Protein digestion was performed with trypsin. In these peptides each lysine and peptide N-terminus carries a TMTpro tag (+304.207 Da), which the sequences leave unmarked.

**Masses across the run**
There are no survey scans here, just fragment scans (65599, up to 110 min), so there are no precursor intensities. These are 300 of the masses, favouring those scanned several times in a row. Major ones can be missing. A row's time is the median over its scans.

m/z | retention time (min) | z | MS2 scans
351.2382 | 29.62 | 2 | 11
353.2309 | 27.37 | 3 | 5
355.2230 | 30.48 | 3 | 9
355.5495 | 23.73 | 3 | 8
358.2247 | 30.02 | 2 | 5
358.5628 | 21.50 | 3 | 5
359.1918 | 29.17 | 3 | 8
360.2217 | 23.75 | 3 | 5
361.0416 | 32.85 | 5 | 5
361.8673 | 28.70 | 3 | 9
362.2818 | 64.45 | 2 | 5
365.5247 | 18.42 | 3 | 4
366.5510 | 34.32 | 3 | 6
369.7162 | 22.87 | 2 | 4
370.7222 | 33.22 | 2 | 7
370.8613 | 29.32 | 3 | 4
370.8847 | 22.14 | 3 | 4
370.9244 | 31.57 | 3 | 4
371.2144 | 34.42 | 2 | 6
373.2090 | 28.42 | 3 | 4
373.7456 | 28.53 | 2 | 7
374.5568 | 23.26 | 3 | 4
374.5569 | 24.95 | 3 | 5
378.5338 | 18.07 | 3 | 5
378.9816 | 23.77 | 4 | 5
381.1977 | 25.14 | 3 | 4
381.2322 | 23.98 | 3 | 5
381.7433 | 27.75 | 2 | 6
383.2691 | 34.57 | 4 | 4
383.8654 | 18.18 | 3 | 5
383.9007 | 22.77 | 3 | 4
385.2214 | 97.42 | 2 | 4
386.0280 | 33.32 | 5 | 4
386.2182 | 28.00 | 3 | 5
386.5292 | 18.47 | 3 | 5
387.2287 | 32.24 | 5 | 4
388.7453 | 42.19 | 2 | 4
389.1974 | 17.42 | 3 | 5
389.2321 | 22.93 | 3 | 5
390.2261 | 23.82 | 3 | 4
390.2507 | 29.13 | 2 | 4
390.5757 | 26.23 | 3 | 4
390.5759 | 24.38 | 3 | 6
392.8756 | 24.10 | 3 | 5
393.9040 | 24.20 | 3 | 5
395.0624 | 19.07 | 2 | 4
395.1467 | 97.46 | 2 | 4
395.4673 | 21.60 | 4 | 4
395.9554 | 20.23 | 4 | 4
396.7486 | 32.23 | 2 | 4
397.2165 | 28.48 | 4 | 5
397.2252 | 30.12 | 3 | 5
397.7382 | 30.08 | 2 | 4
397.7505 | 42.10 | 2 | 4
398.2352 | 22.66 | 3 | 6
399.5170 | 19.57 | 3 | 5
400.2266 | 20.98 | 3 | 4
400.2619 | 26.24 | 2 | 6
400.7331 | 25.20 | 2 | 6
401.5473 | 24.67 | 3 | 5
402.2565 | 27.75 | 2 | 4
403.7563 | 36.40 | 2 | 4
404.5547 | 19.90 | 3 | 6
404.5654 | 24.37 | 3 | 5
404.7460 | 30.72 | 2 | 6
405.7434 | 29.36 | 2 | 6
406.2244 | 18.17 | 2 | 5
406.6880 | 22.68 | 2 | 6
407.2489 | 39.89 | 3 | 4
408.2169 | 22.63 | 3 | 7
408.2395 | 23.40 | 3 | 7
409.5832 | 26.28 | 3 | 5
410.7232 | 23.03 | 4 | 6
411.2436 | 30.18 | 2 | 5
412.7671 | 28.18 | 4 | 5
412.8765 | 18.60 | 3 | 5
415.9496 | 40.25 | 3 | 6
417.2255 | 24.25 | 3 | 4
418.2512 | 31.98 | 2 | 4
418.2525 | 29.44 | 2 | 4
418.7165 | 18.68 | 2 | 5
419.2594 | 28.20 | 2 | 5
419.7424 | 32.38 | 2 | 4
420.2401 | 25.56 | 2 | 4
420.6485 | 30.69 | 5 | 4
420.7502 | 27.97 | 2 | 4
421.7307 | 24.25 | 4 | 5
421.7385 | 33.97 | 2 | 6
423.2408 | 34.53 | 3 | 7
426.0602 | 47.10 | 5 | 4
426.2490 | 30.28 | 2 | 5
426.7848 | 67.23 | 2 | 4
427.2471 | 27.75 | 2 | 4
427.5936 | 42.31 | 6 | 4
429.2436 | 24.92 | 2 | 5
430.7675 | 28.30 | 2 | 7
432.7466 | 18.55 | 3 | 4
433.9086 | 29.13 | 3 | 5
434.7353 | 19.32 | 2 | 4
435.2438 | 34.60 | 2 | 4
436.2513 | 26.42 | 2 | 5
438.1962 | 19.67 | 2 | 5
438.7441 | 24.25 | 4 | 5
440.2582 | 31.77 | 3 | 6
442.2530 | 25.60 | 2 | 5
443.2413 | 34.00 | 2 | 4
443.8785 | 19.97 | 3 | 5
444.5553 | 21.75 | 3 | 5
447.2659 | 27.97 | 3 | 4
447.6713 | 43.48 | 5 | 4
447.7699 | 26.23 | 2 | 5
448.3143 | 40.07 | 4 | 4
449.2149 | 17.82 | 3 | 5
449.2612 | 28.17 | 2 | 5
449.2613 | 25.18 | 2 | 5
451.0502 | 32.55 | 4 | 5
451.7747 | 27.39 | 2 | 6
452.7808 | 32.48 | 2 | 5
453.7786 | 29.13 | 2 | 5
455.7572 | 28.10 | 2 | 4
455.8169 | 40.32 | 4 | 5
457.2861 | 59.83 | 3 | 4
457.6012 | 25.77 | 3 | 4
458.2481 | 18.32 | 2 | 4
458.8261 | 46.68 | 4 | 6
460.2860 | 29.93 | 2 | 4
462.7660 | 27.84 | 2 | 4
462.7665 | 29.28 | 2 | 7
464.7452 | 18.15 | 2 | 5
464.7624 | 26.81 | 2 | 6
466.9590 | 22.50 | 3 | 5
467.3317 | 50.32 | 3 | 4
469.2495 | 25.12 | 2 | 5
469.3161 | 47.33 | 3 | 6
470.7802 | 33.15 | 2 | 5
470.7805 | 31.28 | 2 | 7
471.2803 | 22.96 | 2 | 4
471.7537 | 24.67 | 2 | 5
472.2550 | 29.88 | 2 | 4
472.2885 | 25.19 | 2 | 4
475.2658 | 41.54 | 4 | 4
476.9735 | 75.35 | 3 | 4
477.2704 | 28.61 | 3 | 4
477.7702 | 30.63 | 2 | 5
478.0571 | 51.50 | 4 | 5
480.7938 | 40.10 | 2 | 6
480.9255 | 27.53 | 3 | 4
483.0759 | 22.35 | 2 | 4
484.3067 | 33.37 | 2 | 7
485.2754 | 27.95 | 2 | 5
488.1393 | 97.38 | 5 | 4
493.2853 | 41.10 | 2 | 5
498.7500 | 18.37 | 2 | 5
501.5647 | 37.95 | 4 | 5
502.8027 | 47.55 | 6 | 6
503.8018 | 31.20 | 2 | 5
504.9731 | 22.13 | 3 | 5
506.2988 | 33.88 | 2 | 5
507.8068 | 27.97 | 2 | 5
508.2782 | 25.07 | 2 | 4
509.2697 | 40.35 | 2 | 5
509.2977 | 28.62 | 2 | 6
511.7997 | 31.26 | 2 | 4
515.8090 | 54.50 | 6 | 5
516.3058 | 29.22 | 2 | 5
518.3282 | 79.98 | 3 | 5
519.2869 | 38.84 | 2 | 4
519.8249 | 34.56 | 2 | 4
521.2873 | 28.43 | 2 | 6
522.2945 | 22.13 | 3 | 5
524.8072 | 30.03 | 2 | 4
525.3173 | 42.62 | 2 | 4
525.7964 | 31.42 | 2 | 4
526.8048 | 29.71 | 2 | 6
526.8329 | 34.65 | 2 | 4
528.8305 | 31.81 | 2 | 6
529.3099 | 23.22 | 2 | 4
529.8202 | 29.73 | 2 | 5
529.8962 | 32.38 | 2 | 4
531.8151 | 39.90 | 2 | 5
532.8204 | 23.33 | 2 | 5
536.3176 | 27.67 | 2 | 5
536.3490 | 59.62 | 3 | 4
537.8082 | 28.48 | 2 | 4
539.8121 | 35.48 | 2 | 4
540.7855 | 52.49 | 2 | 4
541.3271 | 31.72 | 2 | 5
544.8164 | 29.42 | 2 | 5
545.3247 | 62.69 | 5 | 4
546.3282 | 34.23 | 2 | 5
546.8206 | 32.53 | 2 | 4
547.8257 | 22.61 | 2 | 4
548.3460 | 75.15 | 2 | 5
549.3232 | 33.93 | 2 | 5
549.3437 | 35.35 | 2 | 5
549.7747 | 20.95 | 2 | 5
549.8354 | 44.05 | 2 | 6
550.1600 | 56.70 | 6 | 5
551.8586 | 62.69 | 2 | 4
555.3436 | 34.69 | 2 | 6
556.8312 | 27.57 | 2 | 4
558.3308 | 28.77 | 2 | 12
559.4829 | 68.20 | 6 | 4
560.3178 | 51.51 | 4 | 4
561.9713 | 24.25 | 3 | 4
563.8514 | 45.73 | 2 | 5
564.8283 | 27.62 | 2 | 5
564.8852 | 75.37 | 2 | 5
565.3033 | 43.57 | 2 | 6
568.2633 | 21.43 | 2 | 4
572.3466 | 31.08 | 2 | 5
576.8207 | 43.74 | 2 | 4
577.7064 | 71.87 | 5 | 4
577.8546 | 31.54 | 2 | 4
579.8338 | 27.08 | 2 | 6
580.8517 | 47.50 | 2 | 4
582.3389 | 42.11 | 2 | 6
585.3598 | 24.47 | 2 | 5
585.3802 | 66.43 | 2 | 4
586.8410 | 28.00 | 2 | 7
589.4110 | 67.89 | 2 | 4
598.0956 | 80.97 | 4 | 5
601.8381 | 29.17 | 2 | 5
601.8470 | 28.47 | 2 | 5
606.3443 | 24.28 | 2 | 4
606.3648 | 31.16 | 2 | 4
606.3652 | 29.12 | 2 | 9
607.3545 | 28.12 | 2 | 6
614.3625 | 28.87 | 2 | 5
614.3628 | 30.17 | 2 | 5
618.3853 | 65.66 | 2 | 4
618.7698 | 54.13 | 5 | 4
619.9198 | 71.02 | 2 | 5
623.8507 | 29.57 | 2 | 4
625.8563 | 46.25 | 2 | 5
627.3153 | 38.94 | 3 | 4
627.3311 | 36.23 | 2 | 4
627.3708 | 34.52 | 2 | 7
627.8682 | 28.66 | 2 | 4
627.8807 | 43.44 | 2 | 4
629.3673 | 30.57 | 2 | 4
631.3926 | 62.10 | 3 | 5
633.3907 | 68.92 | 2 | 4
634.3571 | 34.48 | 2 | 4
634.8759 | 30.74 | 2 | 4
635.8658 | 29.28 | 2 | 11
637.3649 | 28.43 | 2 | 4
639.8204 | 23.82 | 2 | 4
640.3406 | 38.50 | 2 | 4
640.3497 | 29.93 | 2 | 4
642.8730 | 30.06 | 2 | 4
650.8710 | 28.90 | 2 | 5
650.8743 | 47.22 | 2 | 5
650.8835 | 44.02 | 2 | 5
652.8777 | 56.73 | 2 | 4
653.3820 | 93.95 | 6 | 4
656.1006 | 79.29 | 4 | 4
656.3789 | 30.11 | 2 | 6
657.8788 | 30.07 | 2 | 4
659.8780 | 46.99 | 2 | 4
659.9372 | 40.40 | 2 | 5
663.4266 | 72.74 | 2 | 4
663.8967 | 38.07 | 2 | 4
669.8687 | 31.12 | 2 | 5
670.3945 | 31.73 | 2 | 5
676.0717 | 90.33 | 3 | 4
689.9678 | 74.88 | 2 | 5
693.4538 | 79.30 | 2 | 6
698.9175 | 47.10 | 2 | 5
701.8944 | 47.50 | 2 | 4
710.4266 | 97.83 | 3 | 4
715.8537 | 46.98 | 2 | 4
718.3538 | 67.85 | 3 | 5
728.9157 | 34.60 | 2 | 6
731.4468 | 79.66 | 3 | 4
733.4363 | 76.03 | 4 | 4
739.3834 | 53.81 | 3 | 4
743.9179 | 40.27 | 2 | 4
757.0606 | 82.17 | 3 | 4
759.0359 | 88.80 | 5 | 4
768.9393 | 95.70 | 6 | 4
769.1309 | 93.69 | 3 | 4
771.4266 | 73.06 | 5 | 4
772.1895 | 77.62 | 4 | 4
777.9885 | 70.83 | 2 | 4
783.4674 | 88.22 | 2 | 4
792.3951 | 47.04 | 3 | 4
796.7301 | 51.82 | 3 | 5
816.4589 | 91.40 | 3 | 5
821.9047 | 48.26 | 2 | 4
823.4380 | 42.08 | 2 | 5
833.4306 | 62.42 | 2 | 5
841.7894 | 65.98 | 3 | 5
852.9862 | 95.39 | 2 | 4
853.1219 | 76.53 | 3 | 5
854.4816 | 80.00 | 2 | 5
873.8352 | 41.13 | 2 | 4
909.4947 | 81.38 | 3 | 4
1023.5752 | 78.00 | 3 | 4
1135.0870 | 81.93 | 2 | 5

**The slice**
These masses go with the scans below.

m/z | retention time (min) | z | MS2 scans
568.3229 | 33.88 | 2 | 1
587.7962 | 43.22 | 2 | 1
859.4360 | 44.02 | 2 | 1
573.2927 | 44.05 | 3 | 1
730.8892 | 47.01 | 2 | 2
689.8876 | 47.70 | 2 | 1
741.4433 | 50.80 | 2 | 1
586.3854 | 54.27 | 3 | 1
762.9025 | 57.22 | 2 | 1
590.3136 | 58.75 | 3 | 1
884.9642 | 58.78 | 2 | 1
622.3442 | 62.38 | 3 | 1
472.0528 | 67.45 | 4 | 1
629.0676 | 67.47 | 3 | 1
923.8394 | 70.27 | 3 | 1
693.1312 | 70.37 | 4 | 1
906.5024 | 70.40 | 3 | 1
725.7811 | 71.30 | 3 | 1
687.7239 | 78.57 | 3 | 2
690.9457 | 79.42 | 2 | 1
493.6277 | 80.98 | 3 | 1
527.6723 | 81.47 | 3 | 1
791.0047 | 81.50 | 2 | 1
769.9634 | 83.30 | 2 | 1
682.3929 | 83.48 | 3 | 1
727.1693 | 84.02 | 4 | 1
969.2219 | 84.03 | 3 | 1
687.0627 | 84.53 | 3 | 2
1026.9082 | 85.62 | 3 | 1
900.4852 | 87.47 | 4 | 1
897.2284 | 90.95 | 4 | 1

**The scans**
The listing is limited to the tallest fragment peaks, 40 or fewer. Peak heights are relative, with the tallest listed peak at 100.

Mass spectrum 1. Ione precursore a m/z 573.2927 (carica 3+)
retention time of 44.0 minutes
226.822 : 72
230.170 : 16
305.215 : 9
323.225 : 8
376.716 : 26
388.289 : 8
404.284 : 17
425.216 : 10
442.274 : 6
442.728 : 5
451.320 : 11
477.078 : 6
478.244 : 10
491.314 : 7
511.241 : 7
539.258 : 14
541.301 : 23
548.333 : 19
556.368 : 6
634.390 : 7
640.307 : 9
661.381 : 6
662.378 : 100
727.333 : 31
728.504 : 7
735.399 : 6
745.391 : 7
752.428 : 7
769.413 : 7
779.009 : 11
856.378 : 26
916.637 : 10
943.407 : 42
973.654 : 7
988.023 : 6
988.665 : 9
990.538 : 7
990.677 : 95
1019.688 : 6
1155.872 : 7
Assignments: 425.216 = y3 +SYR, 539.258 = y4 +N, 640.307 = y5 +T, 727.333 = y6 +S, 856.378 = y7 +E, 943.407 = y8 +S, 404.284 = b1 +V, 491.314 = b2 +S, 548.333 = b3 +G, 662.378 = b4 +N, 305.215 = cleaved tag
Assignment: VSGNISESTNSYR
Chance of being right: 99%
Next best: -

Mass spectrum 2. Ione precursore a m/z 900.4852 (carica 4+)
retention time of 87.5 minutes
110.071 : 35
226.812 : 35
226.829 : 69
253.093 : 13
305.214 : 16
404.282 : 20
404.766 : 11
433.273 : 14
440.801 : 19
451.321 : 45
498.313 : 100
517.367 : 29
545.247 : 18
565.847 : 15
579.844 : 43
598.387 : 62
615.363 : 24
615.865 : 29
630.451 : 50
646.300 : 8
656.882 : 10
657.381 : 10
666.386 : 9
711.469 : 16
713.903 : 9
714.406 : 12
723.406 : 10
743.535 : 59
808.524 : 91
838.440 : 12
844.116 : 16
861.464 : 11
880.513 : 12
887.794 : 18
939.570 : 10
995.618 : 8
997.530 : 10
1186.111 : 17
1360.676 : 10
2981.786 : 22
Assignments: 451.321 = y1 +K, 598.387 = y2 +F, 711.469 = y3 +I, 808.524 = y4 +P, 404.766 = y4 2+, 939.570 = y5 +M, 404.282 = b1 +V, 517.367 = b2 +L, 630.451 = b3 +L, 743.535 = b4 +L, 440.801 = b5 2+ +H, 995.618 = b6 +D, 498.313 = b6 2+, 579.844 = b7 2+ +Y, 615.363 = b8 2+ +A, 861.464 = b12 2+, 656.882 = b9-H2O 2+, 713.903 = b10-H2O 2+, 253.093 = internal HD, 110.071 = imm(H), 305.214 = cleaved tag, 615.865 = b8 2+ isotope, 657.381 = b9-H2O 2+ isotope, 714.406 = b10-H2O 2+ isotope
Assignment: VLLLHDYATNYNMKDEMMPIFK
Chance of being right: 99%
Next best: -

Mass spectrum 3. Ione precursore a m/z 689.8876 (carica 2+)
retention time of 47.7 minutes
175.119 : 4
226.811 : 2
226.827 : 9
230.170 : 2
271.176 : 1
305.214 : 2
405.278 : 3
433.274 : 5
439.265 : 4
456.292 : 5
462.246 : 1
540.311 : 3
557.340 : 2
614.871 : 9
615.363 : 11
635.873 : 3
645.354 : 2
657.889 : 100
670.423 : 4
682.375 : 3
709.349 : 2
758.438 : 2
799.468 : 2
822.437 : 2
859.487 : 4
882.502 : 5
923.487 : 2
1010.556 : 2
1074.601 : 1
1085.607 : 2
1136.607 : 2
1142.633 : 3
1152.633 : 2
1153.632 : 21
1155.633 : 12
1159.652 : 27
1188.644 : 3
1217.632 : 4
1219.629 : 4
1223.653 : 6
Assignments: 175.119 = y1 +R, 456.292 = y4 +PAI, 557.340 = y5 +T, 670.423 = y6 +I, 799.468 = y7 +E, 433.274 = b1 +Q, 709.349 = b3 +M(ox)E, 822.437 = b4 +I, 923.487 = b5 +T, 271.176 = y2-NH3, 439.265 = y4-NH3, 540.311 = y5-NH3, 882.502 = y8-CH4SO, 645.354 = b3-CH4SO, 758.438 = b4-CH4SO, 859.487 = b5-CH4SO, 405.278 = a1, 657.889 = prec-CH4SO 2+, 305.214 = cleaved tag
Assignment: QM(ox)EITPAIR
Chance of being right: 90%
Next best: -

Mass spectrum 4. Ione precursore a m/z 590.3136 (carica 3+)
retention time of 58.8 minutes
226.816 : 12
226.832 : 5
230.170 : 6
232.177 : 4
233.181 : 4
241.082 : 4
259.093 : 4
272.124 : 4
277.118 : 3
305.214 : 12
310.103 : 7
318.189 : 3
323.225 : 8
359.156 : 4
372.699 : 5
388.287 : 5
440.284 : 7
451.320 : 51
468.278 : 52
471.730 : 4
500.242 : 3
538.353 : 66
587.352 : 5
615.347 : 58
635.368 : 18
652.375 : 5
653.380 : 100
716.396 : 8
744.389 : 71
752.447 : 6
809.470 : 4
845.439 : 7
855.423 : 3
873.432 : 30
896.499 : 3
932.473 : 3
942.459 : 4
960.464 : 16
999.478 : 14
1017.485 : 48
Assignments: 451.320 = y1 +K, 538.353 = y2 +S, 653.380 = y3 +D, 752.447 = y4 +V, 809.470 = y5 +G, 896.499 = y6 +S, 468.278 = b1 +Y, 615.347 = b2 +F, 744.389 = b3 +E, 873.432 = b4 +E, 960.464 = b5 +S, 1017.485 = b6 +G, 635.368 = y3-H2O, 318.189 = y3-H2O 2+, 855.423 = b4-H2O, 942.459 = b5-H2O, 999.478 = b6-H2O, 440.284 = a1, 587.352 = a2, 716.396 = a3, 845.439 = a4, 932.473 = a5, 241.082 = internal EE-H2O, 259.093 = internal EE, 272.124 = internal GVD, 277.118 = internal FE, 359.156 = internal SGVD, 305.214 = cleaved tag
Assignment: YFEESGVDSK
Chance of being right: 99%
Next best: -

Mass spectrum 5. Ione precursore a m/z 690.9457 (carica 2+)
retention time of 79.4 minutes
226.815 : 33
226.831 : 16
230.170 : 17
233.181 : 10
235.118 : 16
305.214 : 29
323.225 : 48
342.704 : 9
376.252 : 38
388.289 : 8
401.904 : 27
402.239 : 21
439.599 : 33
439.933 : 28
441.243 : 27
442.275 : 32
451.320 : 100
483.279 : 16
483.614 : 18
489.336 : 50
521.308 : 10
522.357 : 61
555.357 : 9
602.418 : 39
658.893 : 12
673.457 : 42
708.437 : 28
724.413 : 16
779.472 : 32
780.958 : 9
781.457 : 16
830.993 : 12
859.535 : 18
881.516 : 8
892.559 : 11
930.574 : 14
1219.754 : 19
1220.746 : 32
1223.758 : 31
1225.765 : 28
Assignments: 451.320 = y1 +K, 522.357 = y2 +A, 708.437 = y3 +W, 779.472 = y4 +A, 892.559 = y5 +I, 376.252 = b1 +A, 489.336 = b2 +L, 602.418 = b3 +I, 673.457 = b4 +A, 859.535 = b5 +W, 930.574 = b6 +A, 305.214 = cleaved tag
Assignment: ALIAWAK
Chance of being right: 99%
Next best: -

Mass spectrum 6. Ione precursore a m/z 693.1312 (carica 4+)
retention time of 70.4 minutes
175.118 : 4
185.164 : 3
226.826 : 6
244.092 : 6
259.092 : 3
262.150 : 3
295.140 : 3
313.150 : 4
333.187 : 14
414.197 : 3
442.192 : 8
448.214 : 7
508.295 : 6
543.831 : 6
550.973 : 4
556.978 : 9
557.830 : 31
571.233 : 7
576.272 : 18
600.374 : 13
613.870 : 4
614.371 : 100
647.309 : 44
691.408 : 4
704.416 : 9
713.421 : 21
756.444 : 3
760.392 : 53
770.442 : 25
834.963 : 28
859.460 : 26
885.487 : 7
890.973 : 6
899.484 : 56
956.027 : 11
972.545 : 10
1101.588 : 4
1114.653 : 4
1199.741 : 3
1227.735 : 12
Assignments: 175.118 = y1 +R, 262.150 = y2 +S, 333.187 = y3 +A, 448.214 = y4 +D, 576.272 = y5 +Q, 647.309 = y6 +A, 760.392 = y7 +I, 859.460 = y8 +V, 972.545 = y9 +L, 1101.588 = y10 +E, 508.295 = b7 2+, 1114.653 = b8 +V, 557.830 = b8 2+, 1227.735 = b9 +I, 614.371 = b9 2+, 713.421 = b11 2+ +PT, 770.442 = b12 2+ +N, 834.963 = b13 2+ +E, 899.484 = b14 2+ +E, 956.027 = b15 2+ +L, 704.416 = b11-H2O 2+, 890.973 = b14-NH3 2+, 1199.741 = a9, 244.092 = internal NE, 259.092 = internal EE, 295.140 = internal PTN-H2O, 313.150 = internal PTN, 442.192 = internal PTNE, 571.233 = internal PTNEE
Assignment: EGTRPAVVIPTNEELVIAQDASR
Chance of being right: 99%
Next best: -

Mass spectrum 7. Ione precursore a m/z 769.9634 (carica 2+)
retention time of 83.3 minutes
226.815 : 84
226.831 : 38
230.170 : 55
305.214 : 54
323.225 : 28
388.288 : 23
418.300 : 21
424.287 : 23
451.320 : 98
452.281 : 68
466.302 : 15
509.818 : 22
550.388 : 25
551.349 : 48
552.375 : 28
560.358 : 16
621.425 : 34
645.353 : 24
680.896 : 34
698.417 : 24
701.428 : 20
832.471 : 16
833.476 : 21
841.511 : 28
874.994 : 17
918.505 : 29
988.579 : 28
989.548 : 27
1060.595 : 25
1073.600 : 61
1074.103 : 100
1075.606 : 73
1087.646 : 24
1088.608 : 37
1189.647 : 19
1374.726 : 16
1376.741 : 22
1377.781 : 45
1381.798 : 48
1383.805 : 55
Assignments: 451.320 = y1 +K, 550.388 = y2 +V, 621.425 = y3 +A, 841.511 = y5 +GY, 988.579 = y6 +F, 1087.646 = y7 +V, 452.281 = b1 +F, 551.349 = b2 +V, 698.417 = b3 +F, 918.505 = b5 +GY, 989.548 = b6 +A, 1088.608 = b7 +V, 424.287 = a1, 305.214 = cleaved tag
Assignment: FVFGYAVK
Chance of being right: 99%
Next best: -

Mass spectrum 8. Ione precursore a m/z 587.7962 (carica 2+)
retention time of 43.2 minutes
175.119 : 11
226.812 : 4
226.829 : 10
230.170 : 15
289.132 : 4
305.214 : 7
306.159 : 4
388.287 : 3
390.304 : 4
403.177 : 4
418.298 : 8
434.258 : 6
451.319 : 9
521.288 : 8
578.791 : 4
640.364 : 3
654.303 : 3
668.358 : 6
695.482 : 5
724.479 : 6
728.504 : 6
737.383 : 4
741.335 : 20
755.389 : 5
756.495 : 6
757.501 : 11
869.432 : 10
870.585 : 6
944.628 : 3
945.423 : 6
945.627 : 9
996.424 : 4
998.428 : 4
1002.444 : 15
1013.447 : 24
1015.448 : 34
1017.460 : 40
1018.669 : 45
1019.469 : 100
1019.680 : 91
Assignments: 175.119 = y1 +R, 306.159 = y2 +M, 654.303 = y5 +FSN, 741.335 = y6 +S, 434.258 = b1 +E, 521.288 = b2 +S, 668.358 = b3 +F, 755.389 = b4 +S, 869.432 = b5 +N, 289.132 = y2-NH3, 403.177 = y3-NH3, 737.383 = b4-H2O, 640.364 = a3, 578.791 = prec-H2O 2+, 305.214 = cleaved tag
Assignment: ESFSNMR
Chance of being right: 99%
Next best: -

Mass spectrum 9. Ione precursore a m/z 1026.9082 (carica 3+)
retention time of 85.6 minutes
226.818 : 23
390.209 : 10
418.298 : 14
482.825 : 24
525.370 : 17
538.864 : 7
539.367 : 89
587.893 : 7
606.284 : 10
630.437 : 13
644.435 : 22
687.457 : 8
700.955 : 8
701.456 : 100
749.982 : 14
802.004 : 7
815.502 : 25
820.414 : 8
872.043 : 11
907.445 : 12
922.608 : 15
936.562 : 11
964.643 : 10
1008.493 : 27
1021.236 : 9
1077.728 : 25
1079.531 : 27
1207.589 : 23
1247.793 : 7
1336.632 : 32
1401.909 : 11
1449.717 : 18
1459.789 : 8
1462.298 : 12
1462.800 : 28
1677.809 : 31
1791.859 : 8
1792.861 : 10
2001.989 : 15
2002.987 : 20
Assignments: 390.209 = y3 +SQR, 606.284 = y5 +SE, 820.414 = y7 +TL, 907.445 = y8 +S, 1008.493 = y9 +T, 1079.531 = y10 +A, 1207.589 = y11 +Q, 1336.632 = y12 +E, 1449.717 = y13 +I, 1677.809 = y15 +PM, 1791.859 = y16 +N, 2001.989 = y18 +PL, 418.298 = b1 +I, 964.643 = b3 +NK, 482.825 = b3 2+, 1077.728 = b4 +L, 539.367 = b4 2+, 587.893 = b5 2+ +P, 644.435 = b6 2+ +L, 1401.909 = b7 +N, 701.456 = b7 2+, 749.982 = b8 2+ +P, 815.502 = b9 2+ +M, 872.043 = b10 2+ +I, 936.562 = b11 2+ +E, 1021.236 = prec-NH3 3+, 1792.861 = y16 isotope, 2002.987 = y18 isotope
Assignment: INKLPLNPMIEQATSTLSESQR
Chance of being right: 99%
Next best: -

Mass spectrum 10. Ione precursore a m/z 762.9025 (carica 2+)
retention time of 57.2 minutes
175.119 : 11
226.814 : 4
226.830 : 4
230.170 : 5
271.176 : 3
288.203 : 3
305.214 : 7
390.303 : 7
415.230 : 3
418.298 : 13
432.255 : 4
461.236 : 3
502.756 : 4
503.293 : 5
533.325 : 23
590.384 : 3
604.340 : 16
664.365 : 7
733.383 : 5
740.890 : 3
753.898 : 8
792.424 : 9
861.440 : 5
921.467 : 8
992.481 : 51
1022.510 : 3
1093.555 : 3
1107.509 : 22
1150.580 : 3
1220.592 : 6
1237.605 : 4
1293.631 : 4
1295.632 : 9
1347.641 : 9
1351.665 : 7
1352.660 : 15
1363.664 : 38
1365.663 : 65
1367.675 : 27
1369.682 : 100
Assignments: 175.119 = y1 +R, 288.203 = y2 +L, 432.255 = y4 +GS, 503.293 = y5 +A, 604.340 = y6 +T, 733.383 = y7 +E, 861.440 = y8 +Q, 992.481 = y9 +M, 1107.509 = y10 +D, 418.298 = b1 +I, 533.325 = b2 +D, 664.365 = b3 +M, 792.424 = b4 +Q, 921.467 = b5 +E, 1022.510 = b6 +T, 1093.555 = b7 +A, 1150.580 = b8 +G, 1237.605 = b9 +S, 271.176 = y2-NH3, 415.230 = y4-NH3, 390.303 = a1, 753.898 = prec-H2O 2+, 305.214 = cleaved tag
Assignment: IDMQETAGSLR
Chance of being right: 99%
Next best: -

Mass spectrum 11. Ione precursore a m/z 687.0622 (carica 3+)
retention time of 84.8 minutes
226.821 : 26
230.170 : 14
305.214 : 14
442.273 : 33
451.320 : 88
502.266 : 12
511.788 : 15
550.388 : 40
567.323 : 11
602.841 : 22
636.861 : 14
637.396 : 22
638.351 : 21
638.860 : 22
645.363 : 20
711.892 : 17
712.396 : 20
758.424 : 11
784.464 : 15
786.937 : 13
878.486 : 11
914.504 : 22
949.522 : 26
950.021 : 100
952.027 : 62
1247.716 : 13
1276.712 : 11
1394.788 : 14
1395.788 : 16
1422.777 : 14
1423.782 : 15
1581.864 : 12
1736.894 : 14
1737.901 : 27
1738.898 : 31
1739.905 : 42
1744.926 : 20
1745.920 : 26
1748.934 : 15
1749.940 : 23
Assignments: 451.320 = y1 +K, 637.396 = y2 +W, 784.464 = y3 +F, 567.323 = b7 2+, 602.841 = b8 2+ +A, 638.351 = b9 2+ +A, 1422.777 = b10 +F, 711.892 = b10 2+, 645.363 = b3-NH3, 502.266 = b6-NH3 2+, 1394.788 = a10, 305.214 = cleaved tag, 712.396 = b10 2+ isotope, 1395.788 = a10 isotope, 1423.782 = b10 isotope
Assignment: NSRPNFLAAFWK
Chance of being right: 90%
Next best: -

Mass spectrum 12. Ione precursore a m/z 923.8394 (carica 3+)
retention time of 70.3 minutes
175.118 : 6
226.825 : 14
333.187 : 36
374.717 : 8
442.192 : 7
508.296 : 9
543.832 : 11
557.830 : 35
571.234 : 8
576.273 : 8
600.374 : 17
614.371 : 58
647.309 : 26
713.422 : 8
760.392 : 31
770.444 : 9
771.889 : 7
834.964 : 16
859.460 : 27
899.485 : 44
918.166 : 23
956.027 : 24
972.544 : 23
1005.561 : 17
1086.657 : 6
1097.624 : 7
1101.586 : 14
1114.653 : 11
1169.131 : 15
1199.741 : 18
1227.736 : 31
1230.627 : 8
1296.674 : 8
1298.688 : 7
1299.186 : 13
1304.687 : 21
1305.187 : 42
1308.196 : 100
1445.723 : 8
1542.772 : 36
Same neutral mass as scan 6, in a different charge state and at about the same time. Shared peaks include scan 6's y1, y3, y5, y6, y7, y8, y9 and y10.
Assignments: 175.118 = y1 +R, 333.187 = y3 +AS, 576.273 = y5 +QD, 647.309 = y6 +A, 760.392 = y7 +I, 859.460 = y8 +V, 972.544 = y9 +L, 1101.586 = y10 +E, 1230.627 = y11 +E, 1445.723 = y13 +TN, 1542.772 = y14 +P, 771.889 = y14 2+, 374.717 = b4 2+, 508.296 = b7 2+ +PAV, 1114.653 = b8 +V, 557.830 = b8 2+, 1227.736 = b9 +I, 614.371 = b9 2+, 713.422 = b11 2+ +PT, 770.444 = b12 2+ +N, 834.964 = b13 2+ +E, 899.485 = b14 2+ +E, 956.027 = b15 2+ +L, 1005.561 = b16 2+ +V, 1097.624 = b18 2+ +IA, 1086.657 = a8, 1199.741 = a9, 918.166 = prec-NH3 3+, 442.192 = internal PTNE, 571.234 = internal PTNEE
Assignment: EGTRPAVVIPTNEELVIAQDASR
Chance of being right: 99%
Next best: -

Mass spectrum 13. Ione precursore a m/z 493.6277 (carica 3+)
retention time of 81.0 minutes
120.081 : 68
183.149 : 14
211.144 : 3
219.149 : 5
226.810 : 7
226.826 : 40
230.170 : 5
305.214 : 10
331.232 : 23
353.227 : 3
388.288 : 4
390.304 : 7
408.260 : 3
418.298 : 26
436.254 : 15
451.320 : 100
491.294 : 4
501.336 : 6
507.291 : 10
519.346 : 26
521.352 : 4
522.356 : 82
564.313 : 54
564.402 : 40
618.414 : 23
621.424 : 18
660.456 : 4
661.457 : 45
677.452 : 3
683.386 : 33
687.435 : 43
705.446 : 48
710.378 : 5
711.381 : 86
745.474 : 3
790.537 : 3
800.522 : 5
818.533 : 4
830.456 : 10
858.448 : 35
Assignments: 451.320 = y1 +K, 522.356 = y2 +A, 621.424 = y3 +V, 436.254 = b1 +M, 507.291 = b2 +A, 564.313 = b3 +G, 711.381 = b4 +F, 858.448 = b5 +F, 408.260 = a1, 683.386 = a4, 830.456 = a5, 120.081 = imm(F), 305.214 = cleaved tag
Assignment: MAGFFVAK
Chance of being right: 99%
Next best: -
Further peaks fit a co-eluting peptide: ITVSIPLK/3 at m/z 493.66, with 519.346 = b2, 564.402 = y2, 618.414 = b3, 661.457 = y3, 705.446 = b4, 818.533 = b5

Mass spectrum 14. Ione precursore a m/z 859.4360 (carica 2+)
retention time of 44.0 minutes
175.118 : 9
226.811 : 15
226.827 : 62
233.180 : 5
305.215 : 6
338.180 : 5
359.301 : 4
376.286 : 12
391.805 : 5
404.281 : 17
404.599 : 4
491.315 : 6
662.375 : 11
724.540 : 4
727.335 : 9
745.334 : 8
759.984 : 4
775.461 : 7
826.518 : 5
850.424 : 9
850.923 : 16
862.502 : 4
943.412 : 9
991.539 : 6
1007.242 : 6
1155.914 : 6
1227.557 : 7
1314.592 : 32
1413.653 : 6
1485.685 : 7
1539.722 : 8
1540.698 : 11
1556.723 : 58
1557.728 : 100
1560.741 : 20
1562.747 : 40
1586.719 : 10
Same neutral mass as scan 1, at another charge and at about the same time. Recurring here: that scan's b1, b2, b4, y6 and y8.
Assignments: 175.118 = y1 +R, 338.180 = y2 +Y, 727.335 = y6, 943.412 = y8 +SE, 1227.557 = y11 +GNI, 1314.592 = y12 +S, 404.281 = b1 +V, 491.315 = b2 +S, 662.375 = b4 +GN, 775.461 = b5 +I, 862.502 = b6 +S, 991.539 = b7 +E, 376.286 = a1, 850.424 = prec-H2O 2+, 850.923 = prec-NH3 2+, 305.215 = cleaved tag
Assignment: VSGNISESTNSYR
Chance of being right: 99%
Next best: -

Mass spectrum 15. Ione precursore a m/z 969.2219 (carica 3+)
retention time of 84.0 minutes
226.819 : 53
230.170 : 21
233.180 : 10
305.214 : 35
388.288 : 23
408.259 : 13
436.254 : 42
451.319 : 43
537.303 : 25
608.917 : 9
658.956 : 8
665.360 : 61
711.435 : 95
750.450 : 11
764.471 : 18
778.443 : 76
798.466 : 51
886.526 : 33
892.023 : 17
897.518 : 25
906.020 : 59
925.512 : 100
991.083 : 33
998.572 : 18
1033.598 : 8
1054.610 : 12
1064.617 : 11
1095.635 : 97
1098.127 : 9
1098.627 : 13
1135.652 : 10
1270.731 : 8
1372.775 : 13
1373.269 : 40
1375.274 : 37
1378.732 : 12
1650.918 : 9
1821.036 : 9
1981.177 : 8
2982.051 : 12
Assignments: 451.319 = y1 +K, 711.435 = y3 +PY, 798.466 = y4 +S, 1095.635 = y7 +PSL, 764.471 = y8 2+ +K, 991.083 = y12 2+, 1064.617 = y13 2+ +F, 436.254 = b1 +M, 537.303 = b2 +T, 665.360 = b3 +Q, 778.443 = b4 +L, 925.512 = b5 +F, 1135.652 = b7 +PL, 1378.732 = b9 +NE, 906.020 = b10 2+ +K, 1054.610 = b13 2+ +PSL, 1098.127 = b14 2+ +S, 408.259 = a1, 750.450 = a4, 897.518 = a5, 886.526 = internal PLNEK, 305.214 = cleaved tag, 1098.627 = b14 2+ isotope
Assignment: MTQLFPLNEKPSLSPYK
Chance of being right: 90%
Next best: -

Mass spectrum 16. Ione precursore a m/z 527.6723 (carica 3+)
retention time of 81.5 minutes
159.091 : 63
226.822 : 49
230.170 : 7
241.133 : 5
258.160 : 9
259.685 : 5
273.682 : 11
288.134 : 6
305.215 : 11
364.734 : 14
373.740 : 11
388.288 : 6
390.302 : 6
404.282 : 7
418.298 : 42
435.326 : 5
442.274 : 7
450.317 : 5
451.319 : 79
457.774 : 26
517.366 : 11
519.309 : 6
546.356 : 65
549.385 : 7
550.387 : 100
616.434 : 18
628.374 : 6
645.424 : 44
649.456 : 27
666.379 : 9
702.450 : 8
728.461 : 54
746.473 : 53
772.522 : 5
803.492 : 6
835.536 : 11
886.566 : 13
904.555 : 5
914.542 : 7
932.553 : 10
Assignments: 451.319 = y1 +K, 550.387 = y2 +V, 649.456 = y3 +V, 835.536 = y4 +W, 418.298 = b1 +I, 546.356 = b2 +Q, 645.424 = b3 +V, 746.473 = b4 +T, 932.553 = b5 +W, 728.461 = b4-H2O, 914.542 = b5-H2O, 390.302 = a1, 904.555 = a5, 288.134 = internal TW, 159.091 = imm(W), 305.215 = cleaved tag
Assignment: IQVTWVVK
Chance of being right: 99%
Next best: -

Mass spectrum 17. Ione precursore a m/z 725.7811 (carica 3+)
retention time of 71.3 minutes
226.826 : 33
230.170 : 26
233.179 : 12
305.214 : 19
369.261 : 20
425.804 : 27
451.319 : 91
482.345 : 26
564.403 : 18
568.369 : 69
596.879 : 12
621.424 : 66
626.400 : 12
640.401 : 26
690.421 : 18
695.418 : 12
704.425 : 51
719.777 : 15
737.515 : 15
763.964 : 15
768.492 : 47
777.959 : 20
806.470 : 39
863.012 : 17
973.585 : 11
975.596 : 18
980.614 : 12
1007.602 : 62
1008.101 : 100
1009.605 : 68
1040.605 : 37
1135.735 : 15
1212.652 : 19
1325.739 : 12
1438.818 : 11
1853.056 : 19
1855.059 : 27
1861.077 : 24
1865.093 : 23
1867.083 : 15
Assignments: 451.319 = y1 +K, 564.403 = y2 +I, 621.424 = y3 +G, 768.492 = y4 +F, 1040.605 = y7 +GSQ, 1212.652 = y9 +GD, 1325.739 = y10 +L, 1438.818 = y11 +L, 737.515 = b1 +K, 369.261 = b1 2+, 425.804 = b2 2+ +L, 482.345 = b3 2+ +L, 1135.735 = b5 +GD, 568.369 = b5 2+, 596.879 = b6 2+ +G, 640.401 = b7 2+ +S, 704.425 = b8 2+ +Q, 777.959 = b9 2+ +F, 806.470 = b10 2+ +G, 863.012 = b11 2+ +I, 695.418 = b8-H2O 2+, 719.777 = prec-H2O 3+, 305.214 = cleaved tag
Assignment: KLLGDGSQFGIK
Chance of being right: 99%
Next best: -

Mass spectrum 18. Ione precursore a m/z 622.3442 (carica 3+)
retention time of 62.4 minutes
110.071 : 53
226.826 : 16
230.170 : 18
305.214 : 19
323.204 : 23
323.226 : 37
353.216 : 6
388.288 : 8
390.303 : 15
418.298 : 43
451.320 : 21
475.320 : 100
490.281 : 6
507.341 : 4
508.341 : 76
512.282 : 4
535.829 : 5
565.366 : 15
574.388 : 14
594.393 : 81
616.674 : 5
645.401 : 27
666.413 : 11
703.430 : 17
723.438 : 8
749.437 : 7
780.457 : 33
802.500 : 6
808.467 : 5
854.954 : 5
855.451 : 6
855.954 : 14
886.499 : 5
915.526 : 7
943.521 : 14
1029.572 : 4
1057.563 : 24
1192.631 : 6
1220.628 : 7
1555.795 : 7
Assignments: 451.320 = y1 +K, 508.341 = y2 +G, 645.401 = y3 +H, 323.204 = y3 2+, 808.467 = y4 +Y, 418.298 = b1 +L, 565.366 = b2 +F, 666.413 = b3 +T, 723.438 = b4 +G, 780.457 = b5 +G, 943.521 = b6 +Y, 1057.563 = b7 +N, 1220.628 = b8 +Y, 390.303 = a1, 915.526 = a6, 1029.572 = a7, 1192.631 = a8, 616.674 = prec-NH3 3+, 110.071 = imm(H), 305.214 = cleaved tag
Assignment: LFTGGYNYHGK
Chance of being right: 99%
Next best: -

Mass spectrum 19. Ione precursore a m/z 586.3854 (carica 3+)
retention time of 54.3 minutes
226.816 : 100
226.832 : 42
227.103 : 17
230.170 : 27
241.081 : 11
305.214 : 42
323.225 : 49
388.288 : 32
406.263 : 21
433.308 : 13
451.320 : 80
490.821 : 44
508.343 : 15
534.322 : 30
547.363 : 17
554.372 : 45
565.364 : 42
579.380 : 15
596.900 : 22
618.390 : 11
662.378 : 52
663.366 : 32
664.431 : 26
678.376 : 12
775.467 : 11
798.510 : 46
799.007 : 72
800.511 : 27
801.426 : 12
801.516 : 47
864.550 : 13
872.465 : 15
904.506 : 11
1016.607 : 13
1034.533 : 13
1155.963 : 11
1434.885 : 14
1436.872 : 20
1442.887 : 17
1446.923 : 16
Assignments: 451.320 = y1 +K, 508.343 = y2 +G, 565.364 = y3 +G, 664.431 = y4 +V, 864.550 = y6 +SI, 490.821 = b4 2+, 547.363 = b5 2+ +I, 596.900 = b6 2+ +V, 433.308 = y1-H2O, 305.214 = cleaved tag
Assignment: KGVSIVGGK
Chance of being right: 99%
Next best: -

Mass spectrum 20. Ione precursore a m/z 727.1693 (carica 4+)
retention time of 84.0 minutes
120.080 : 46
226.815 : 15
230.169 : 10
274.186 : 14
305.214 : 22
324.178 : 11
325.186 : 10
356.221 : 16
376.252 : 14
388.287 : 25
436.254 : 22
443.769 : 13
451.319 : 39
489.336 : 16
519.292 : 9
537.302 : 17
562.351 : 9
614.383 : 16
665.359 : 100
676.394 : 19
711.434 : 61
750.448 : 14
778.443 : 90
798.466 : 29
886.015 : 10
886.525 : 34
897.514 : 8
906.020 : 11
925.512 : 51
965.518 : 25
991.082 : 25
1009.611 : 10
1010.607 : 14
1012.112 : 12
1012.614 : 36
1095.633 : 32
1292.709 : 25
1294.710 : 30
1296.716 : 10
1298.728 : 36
Same neutral mass as scan 15, at another charge and at about the same time. Recurring here: scan 15's b4, b5, b10 2+, y1, y3, y4, y7 and y12 2+.
Assignments: 451.319 = y1 +K, 614.383 = y2 +Y, 711.434 = y3 +P, 356.221 = y3 2+, 798.466 = y4 +S, 1095.633 = y7 +PSL, 886.015 = y10 2+ +NEK, 991.082 = y12 2+ +PL, 436.254 = b1 +M, 537.302 = b2 +T, 665.359 = b3 +Q, 778.443 = b4 +L, 925.512 = b5 +F, 906.020 = b10 2+, 519.292 = b2-H2O, 897.514 = b10-NH3 2+, 750.448 = a4, 325.186 = internal PLN, 562.351 = internal EK, 676.394 = internal NEK, 886.525 = internal PLNEK, 120.080 = imm(F), 305.214 = cleaved tag
Assignment: MTQLFPLNEKPSLSPYK
Chance of being right: 99%
Next best: -

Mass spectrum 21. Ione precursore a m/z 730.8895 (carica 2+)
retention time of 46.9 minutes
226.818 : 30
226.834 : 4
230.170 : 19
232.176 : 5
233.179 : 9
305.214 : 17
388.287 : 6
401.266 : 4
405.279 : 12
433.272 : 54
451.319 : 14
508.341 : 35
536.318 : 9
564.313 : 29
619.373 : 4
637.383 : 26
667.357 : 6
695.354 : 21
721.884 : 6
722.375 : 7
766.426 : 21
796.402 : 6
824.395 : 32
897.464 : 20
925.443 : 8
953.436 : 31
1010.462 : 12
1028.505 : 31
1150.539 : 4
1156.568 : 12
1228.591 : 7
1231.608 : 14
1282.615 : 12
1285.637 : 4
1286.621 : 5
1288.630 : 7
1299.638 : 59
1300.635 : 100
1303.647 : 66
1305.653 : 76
Assignments: 451.319 = y1 +K, 508.341 = y2 +G, 637.383 = y3 +E, 766.426 = y4 +E, 897.464 = y5 +M, 1028.505 = y6 +M, 433.272 = b1 +Q, 564.313 = b2 +M, 695.354 = b3 +M, 824.395 = b4 +E, 953.436 = b5 +E, 1010.462 = b6 +G, 619.373 = y3-H2O, 405.279 = a1, 536.318 = a2, 667.357 = a3, 796.402 = a4, 925.443 = a5, 721.884 = prec-H2O 2+, 722.375 = prec-NH3 2+, 305.214 = cleaved tag
Assignment: QMMEEGK
Chance of being right: 99%
Next best: -

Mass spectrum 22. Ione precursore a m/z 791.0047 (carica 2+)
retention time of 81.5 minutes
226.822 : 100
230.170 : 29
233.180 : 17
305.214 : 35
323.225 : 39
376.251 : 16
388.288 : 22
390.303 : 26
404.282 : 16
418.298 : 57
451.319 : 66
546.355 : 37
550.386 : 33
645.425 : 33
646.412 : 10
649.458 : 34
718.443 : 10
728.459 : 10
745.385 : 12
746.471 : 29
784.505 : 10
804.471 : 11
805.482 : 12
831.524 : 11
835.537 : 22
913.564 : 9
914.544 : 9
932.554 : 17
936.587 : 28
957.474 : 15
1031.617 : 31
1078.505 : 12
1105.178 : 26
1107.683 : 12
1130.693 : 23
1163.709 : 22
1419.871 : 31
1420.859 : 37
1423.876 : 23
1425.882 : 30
The same neutral mass as scan 16, in a different charge state and at about the same time. Recurring here: scan 16's b2, b3, b4, b5, y1, y2, y3 and y4.
Assignments: 451.319 = y1 +K, 550.386 = y2 +V, 649.458 = y3 +V, 835.537 = y4 +W, 936.587 = y5 +T, 1163.709 = y7 +QV, 418.298 = b1 +I, 546.355 = b2 +Q, 645.425 = b3 +V, 746.471 = b4 +T, 932.554 = b5 +W, 1031.617 = b6 +V, 1130.693 = b7 +V, 728.459 = b4-H2O, 914.544 = b5-H2O, 390.303 = a1, 305.214 = cleaved tag
Assignment: IQVTWVVK
Chance of being right: 99%
Next best: -

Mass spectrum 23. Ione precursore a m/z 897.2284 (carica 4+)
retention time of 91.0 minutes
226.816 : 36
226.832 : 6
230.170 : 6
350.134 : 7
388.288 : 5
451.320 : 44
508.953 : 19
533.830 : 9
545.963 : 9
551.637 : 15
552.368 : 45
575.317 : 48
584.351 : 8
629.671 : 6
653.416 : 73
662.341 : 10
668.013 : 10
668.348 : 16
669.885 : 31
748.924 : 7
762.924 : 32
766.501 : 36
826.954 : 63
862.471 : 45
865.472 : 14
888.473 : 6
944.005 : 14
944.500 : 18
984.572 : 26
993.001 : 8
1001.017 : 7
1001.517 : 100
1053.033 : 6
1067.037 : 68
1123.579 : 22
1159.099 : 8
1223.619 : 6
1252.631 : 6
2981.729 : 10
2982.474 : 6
Assignments: 451.320 = y1 +K, 552.368 = y2 +T, 653.416 = y3 +T, 766.501 = y4 +I, 984.572 = y6 +SM, 533.830 = b4 2+, 584.351 = b5 2+ +T, 669.885 = b7 2+ +GN, 762.924 = b8 2+ +W, 826.954 = b9 2+ +Q, 862.471 = b10 2+ +A, 944.005 = b11 2+ +Y, 1001.517 = b12 2+ +D, 1067.037 = b13 2+ +M, 1123.579 = b14 2+ +I, 1159.099 = b15 2+ +A, 1223.619 = b16 2+ +E, 993.001 = b12-NH3 2+, 350.134 = internal AYD, 944.500 = b11 2+ isotope
Assignment: KNSQTGNWQAYDMIAEGVSMITTK
Chance of being right: 99%
Next best: -

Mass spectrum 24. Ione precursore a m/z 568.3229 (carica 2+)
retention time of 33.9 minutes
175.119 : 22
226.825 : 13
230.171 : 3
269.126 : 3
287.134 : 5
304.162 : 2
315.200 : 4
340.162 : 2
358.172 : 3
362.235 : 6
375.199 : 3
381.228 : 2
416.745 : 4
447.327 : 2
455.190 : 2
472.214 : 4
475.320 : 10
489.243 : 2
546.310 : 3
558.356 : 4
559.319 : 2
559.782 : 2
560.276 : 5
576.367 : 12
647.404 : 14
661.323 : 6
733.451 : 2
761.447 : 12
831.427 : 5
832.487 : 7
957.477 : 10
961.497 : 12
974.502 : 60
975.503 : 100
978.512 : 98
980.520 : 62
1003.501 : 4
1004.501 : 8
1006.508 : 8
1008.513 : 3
Assignments: 175.119 = y1 +R, 304.162 = y2 +E, 375.199 = y3 +A, 489.243 = y4 +N, 560.276 = y5 +A, 661.323 = y6 +T, 362.235 = b1 +G, 475.320 = b2 +I, 576.367 = b3 +T, 647.404 = b4 +A, 761.447 = b5 +N, 832.487 = b6 +A, 287.134 = y2-NH3, 358.172 = y3-NH3, 472.214 = y4-NH3, 558.356 = b3-H2O, 447.327 = a2, 733.451 = a5, 559.319 = prec-H2O 2+
Assignment: GITANAER
Chance of being right: 99%
Next best: -

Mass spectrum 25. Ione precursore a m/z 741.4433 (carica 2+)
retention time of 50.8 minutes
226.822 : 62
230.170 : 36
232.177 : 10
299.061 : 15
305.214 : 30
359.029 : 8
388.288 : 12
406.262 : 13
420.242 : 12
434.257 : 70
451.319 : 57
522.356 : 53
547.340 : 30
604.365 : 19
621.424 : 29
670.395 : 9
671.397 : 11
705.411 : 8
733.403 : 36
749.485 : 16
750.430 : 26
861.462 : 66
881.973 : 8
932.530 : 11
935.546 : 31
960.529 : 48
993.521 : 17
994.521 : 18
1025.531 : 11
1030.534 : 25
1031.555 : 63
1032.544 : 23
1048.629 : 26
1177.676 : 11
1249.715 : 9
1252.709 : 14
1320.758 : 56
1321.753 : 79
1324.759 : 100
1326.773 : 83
Assignments: 451.319 = y1 +K, 522.356 = y2 +A, 621.424 = y3 +V, 749.485 = y4 +Q, 935.546 = y6 +GE, 1048.629 = y7 +L, 434.257 = b1 +E, 547.340 = b2 +L, 604.365 = b3 +G, 733.403 = b4 +E, 861.462 = b5 +Q, 960.529 = b6 +V, 406.262 = a1, 705.411 = a4, 932.530 = a6, 305.214 = cleaved tag
Assignment: ELGEQVAK
Chance of being right: 99%
Next best: -

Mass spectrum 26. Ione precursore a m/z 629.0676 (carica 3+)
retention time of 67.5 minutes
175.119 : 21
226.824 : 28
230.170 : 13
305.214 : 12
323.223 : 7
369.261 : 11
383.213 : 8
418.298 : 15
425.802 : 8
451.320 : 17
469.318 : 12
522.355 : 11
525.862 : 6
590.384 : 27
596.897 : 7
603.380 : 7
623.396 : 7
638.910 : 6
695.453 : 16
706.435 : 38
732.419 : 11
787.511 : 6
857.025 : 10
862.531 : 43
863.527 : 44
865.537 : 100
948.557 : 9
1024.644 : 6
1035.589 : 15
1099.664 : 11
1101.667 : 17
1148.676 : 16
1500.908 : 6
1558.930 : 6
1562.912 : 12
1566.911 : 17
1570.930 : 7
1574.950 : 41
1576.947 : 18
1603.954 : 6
Assignments: 175.119 = y1 +R, 383.213 = y3 +AH, 706.435 = y6 +PLI, 948.557 = y8 +LE, 1035.589 = y9 +S, 1148.676 = y10 +L, 369.261 = b1 2+ +K, 425.802 = b2 2+ +L, 469.318 = b3 2+ +S, 525.862 = b4 2+ +L, 590.384 = b5 2+ +E, 638.910 = b6 2+ +P, 695.453 = b7 2+ +L, 787.511 = b9 2+ +IA, 623.396 = prec-NH3 3+, 305.214 = cleaved tag
Assignment: KLSLEPLIAHR
Chance of being right: 99%
Next best: -

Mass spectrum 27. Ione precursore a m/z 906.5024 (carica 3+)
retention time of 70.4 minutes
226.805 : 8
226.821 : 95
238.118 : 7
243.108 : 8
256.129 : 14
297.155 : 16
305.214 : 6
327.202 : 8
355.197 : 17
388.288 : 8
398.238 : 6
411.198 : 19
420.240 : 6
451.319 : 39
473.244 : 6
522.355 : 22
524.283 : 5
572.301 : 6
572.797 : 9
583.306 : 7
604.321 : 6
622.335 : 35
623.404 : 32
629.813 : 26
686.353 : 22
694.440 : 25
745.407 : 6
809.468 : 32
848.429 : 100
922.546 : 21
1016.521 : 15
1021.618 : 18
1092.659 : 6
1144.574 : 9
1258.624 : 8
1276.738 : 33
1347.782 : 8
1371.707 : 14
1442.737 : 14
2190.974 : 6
Assignments: 451.319 = y1 +K, 522.355 = y2 +A, 623.404 = y3 +T, 694.440 = y4 +A, 809.468 = y5 +D, 922.546 = y6 +I, 1021.618 = y7 +V, 1092.659 = y8 +A, 1276.738 = y10 +PS, 1347.782 = y11 +A, 420.240 = b1 +D, 622.335 = b3 +TT, 604.321 = b3-H2O, 238.118 = internal APS-H2O, 256.129 = internal APS, 297.155 = internal QPA, 355.197 = internal PSAV, 411.198 = internal PAQN, 524.283 = internal PAQNI, 583.306 = internal PSAVID, 305.214 = cleaved tag
Assignment: DTTPQPAQNIAPSAVIDATAK
Chance of being right: 99%
Next best: -

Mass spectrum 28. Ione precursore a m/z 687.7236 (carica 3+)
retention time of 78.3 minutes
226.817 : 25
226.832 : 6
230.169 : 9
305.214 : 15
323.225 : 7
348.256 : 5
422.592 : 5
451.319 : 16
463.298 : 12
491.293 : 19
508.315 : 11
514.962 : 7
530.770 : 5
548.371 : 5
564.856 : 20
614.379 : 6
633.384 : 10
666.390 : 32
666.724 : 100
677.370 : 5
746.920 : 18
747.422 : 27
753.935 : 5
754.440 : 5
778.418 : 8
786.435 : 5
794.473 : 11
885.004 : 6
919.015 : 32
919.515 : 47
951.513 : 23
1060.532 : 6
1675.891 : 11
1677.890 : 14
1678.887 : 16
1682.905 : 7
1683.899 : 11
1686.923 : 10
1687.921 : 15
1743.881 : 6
Assignments: 451.319 = y1 +K, 614.379 = y2 +Y, 491.293 = b1 +W, 677.370 = b2 +W, 778.418 = b3 +T, 794.473 = y4-CH4SO, 463.298 = a1, 666.390 = prec-CH4SO 3+, 305.214 = cleaved tag
Assignment: WWTVGIRPM(ox)YK
Chance of being right: 90%
Next best: -

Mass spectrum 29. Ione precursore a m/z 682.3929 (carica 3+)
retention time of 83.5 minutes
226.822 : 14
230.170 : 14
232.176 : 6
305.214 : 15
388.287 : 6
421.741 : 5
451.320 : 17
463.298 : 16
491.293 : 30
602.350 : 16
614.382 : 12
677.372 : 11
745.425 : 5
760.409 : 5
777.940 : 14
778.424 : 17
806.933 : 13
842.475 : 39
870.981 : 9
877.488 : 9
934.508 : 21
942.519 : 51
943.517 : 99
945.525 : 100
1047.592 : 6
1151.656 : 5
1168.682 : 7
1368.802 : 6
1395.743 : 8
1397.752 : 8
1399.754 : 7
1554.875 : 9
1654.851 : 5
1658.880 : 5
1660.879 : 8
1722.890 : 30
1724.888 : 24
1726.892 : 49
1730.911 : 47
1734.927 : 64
Compared with scan 28, the neutral mass is about 15.99 Da lighter. Recurring here: that scan's b1, b2, b3, y1 and y2.
Assignments: 451.320 = y1 +K, 614.382 = y2 +Y, 745.425 = y3 +M, 842.475 = y4 +P, 421.741 = y4 2+, 1168.682 = y7 +GIR, 1368.802 = y9 +TV, 1554.875 = y10 +W, 777.940 = y10 2+, 491.293 = b1 +W, 677.372 = b2 +W, 778.424 = b3 +T, 877.488 = b4 +V, 934.508 = b5 +G, 1047.592 = b6 +I, 602.350 = b7 2+ +R, 1151.656 = y7-NH3, 760.409 = b3-H2O, 463.298 = a1, 305.214 = cleaved tag
Assignment: WWTVGIRPMYK
Chance of being right: 99%
Next best: -

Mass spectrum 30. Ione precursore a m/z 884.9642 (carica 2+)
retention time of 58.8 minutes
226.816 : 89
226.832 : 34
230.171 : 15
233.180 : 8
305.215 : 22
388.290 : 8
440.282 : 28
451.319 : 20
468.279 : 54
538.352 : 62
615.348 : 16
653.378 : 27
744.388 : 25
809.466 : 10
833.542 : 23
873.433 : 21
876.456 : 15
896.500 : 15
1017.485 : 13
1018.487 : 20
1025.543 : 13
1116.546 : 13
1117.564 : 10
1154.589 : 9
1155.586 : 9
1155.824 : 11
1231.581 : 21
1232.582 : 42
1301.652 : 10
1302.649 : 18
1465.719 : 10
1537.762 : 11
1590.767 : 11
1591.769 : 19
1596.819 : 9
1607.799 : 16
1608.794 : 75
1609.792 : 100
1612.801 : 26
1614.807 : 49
The same neutral mass as scan 4, in a different charge state and at about the same time. The peaks in common include that scan's b3, b4, b6, y1, y2, y3, y5 and y6.
Assignments: 451.319 = y1 +K, 538.352 = y2 +S, 653.378 = y3 +D, 809.466 = y5 +GV, 896.500 = y6 +S, 1025.543 = y7 +E, 1154.589 = y8 +E, 1301.652 = y9 +F, 468.279 = b1 +Y, 615.348 = b2 +F, 744.388 = b3 +E, 873.433 = b4 +E, 1017.485 = b6 +SG, 1116.546 = b7 +V, 1231.581 = b8 +D, 440.282 = a1, 876.456 = prec-NH3 2+, 305.215 = cleaved tag, 1155.586 = y8 isotope
Assignment: YFEESGVDSK
Chance of being right: 99%
Next best: -

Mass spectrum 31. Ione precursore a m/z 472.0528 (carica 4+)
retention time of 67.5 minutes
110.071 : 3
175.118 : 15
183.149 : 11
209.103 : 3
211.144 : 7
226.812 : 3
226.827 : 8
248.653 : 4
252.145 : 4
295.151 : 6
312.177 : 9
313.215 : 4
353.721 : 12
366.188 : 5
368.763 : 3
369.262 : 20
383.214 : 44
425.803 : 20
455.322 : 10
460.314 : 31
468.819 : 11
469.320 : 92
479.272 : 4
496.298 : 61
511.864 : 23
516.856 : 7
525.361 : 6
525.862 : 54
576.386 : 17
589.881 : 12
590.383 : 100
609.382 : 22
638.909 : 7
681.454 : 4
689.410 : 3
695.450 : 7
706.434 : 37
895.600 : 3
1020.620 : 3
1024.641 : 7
The same neutral mass as scan 26, at another charge and at about the same time. Shared peaks include that scan's b3 2+, b4 2+, b5 2+, b6 2+, b7 2+, y1, y3 and y6.
Assignments: 175.118 = y1 +R, 312.177 = y2 +H, 383.214 = y3 +A, 496.298 = y4 +I, 248.653 = y4 2+, 609.382 = y5 +L, 706.434 = y6 +P, 353.721 = y6 2+, 369.262 = b1 2+ +K, 425.803 = b2 2+ +L, 469.320 = b3 2+ +S, 525.862 = b4 2+ +L, 590.383 = b5 2+ +E, 638.909 = b6 2+ +P, 695.450 = b7 2+ +L, 295.151 = y2-NH3, 366.188 = y3-NH3, 479.272 = y4-NH3, 689.410 = y6-NH3, 460.314 = b3-H2O 2+, 516.856 = b4-H2O 2+, 183.149 = internal PL-CO, 209.103 = internal AH, 211.144 = internal PL, 110.071 = imm(H)
Assignment: KLSLEPLIAHR
Chance of being right: 99%
Next best: -

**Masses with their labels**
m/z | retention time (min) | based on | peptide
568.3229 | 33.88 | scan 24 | GITANAER
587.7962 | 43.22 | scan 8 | ESFSNMR
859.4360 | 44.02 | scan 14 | VSGNISESTNSYR
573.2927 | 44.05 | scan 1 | VSGNISESTNSYR
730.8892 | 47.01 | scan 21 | QMMEEGK
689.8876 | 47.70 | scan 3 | QM(ox)EITPAIR
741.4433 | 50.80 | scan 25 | ELGEQVAK
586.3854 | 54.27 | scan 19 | KGVSIVGGK
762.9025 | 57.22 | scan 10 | IDMQETAGSLR
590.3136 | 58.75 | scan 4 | YFEESGVDSK
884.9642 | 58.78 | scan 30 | YFEESGVDSK
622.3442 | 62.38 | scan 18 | LFTGGYNYHGK
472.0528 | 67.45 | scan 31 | KLSLEPLIAHR
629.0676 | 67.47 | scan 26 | KLSLEPLIAHR
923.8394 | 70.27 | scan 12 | EGTRPAVVIPTNEELVIAQDASR
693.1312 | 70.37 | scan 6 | EGTRPAVVIPTNEELVIAQDASR
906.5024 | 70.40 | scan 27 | DTTPQPAQNIAPSAVIDATAK
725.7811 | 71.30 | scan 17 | KLLGDGSQFGIK
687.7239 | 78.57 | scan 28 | WWTVGIRPM(ox)YK
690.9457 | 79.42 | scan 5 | ALIAWAK
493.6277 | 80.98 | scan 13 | MAGFFVAK
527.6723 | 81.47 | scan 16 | IQVTWVVK
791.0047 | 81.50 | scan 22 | IQVTWVVK
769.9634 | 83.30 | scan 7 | FVFGYAVK
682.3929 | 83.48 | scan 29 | WWTVGIRPMYK
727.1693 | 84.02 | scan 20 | MTQLFPLNEKPSLSPYK
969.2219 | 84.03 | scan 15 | MTQLFPLNEKPSLSPYK
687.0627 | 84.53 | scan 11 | NSRPNFLAAFWK
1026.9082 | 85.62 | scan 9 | INKLPLNPMIEQATSTLSESQR
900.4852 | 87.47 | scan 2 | VLLLHDYATNYNMKDEMMPIFK
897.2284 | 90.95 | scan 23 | KNSQTGNWQAYDMIAEGVSMITTK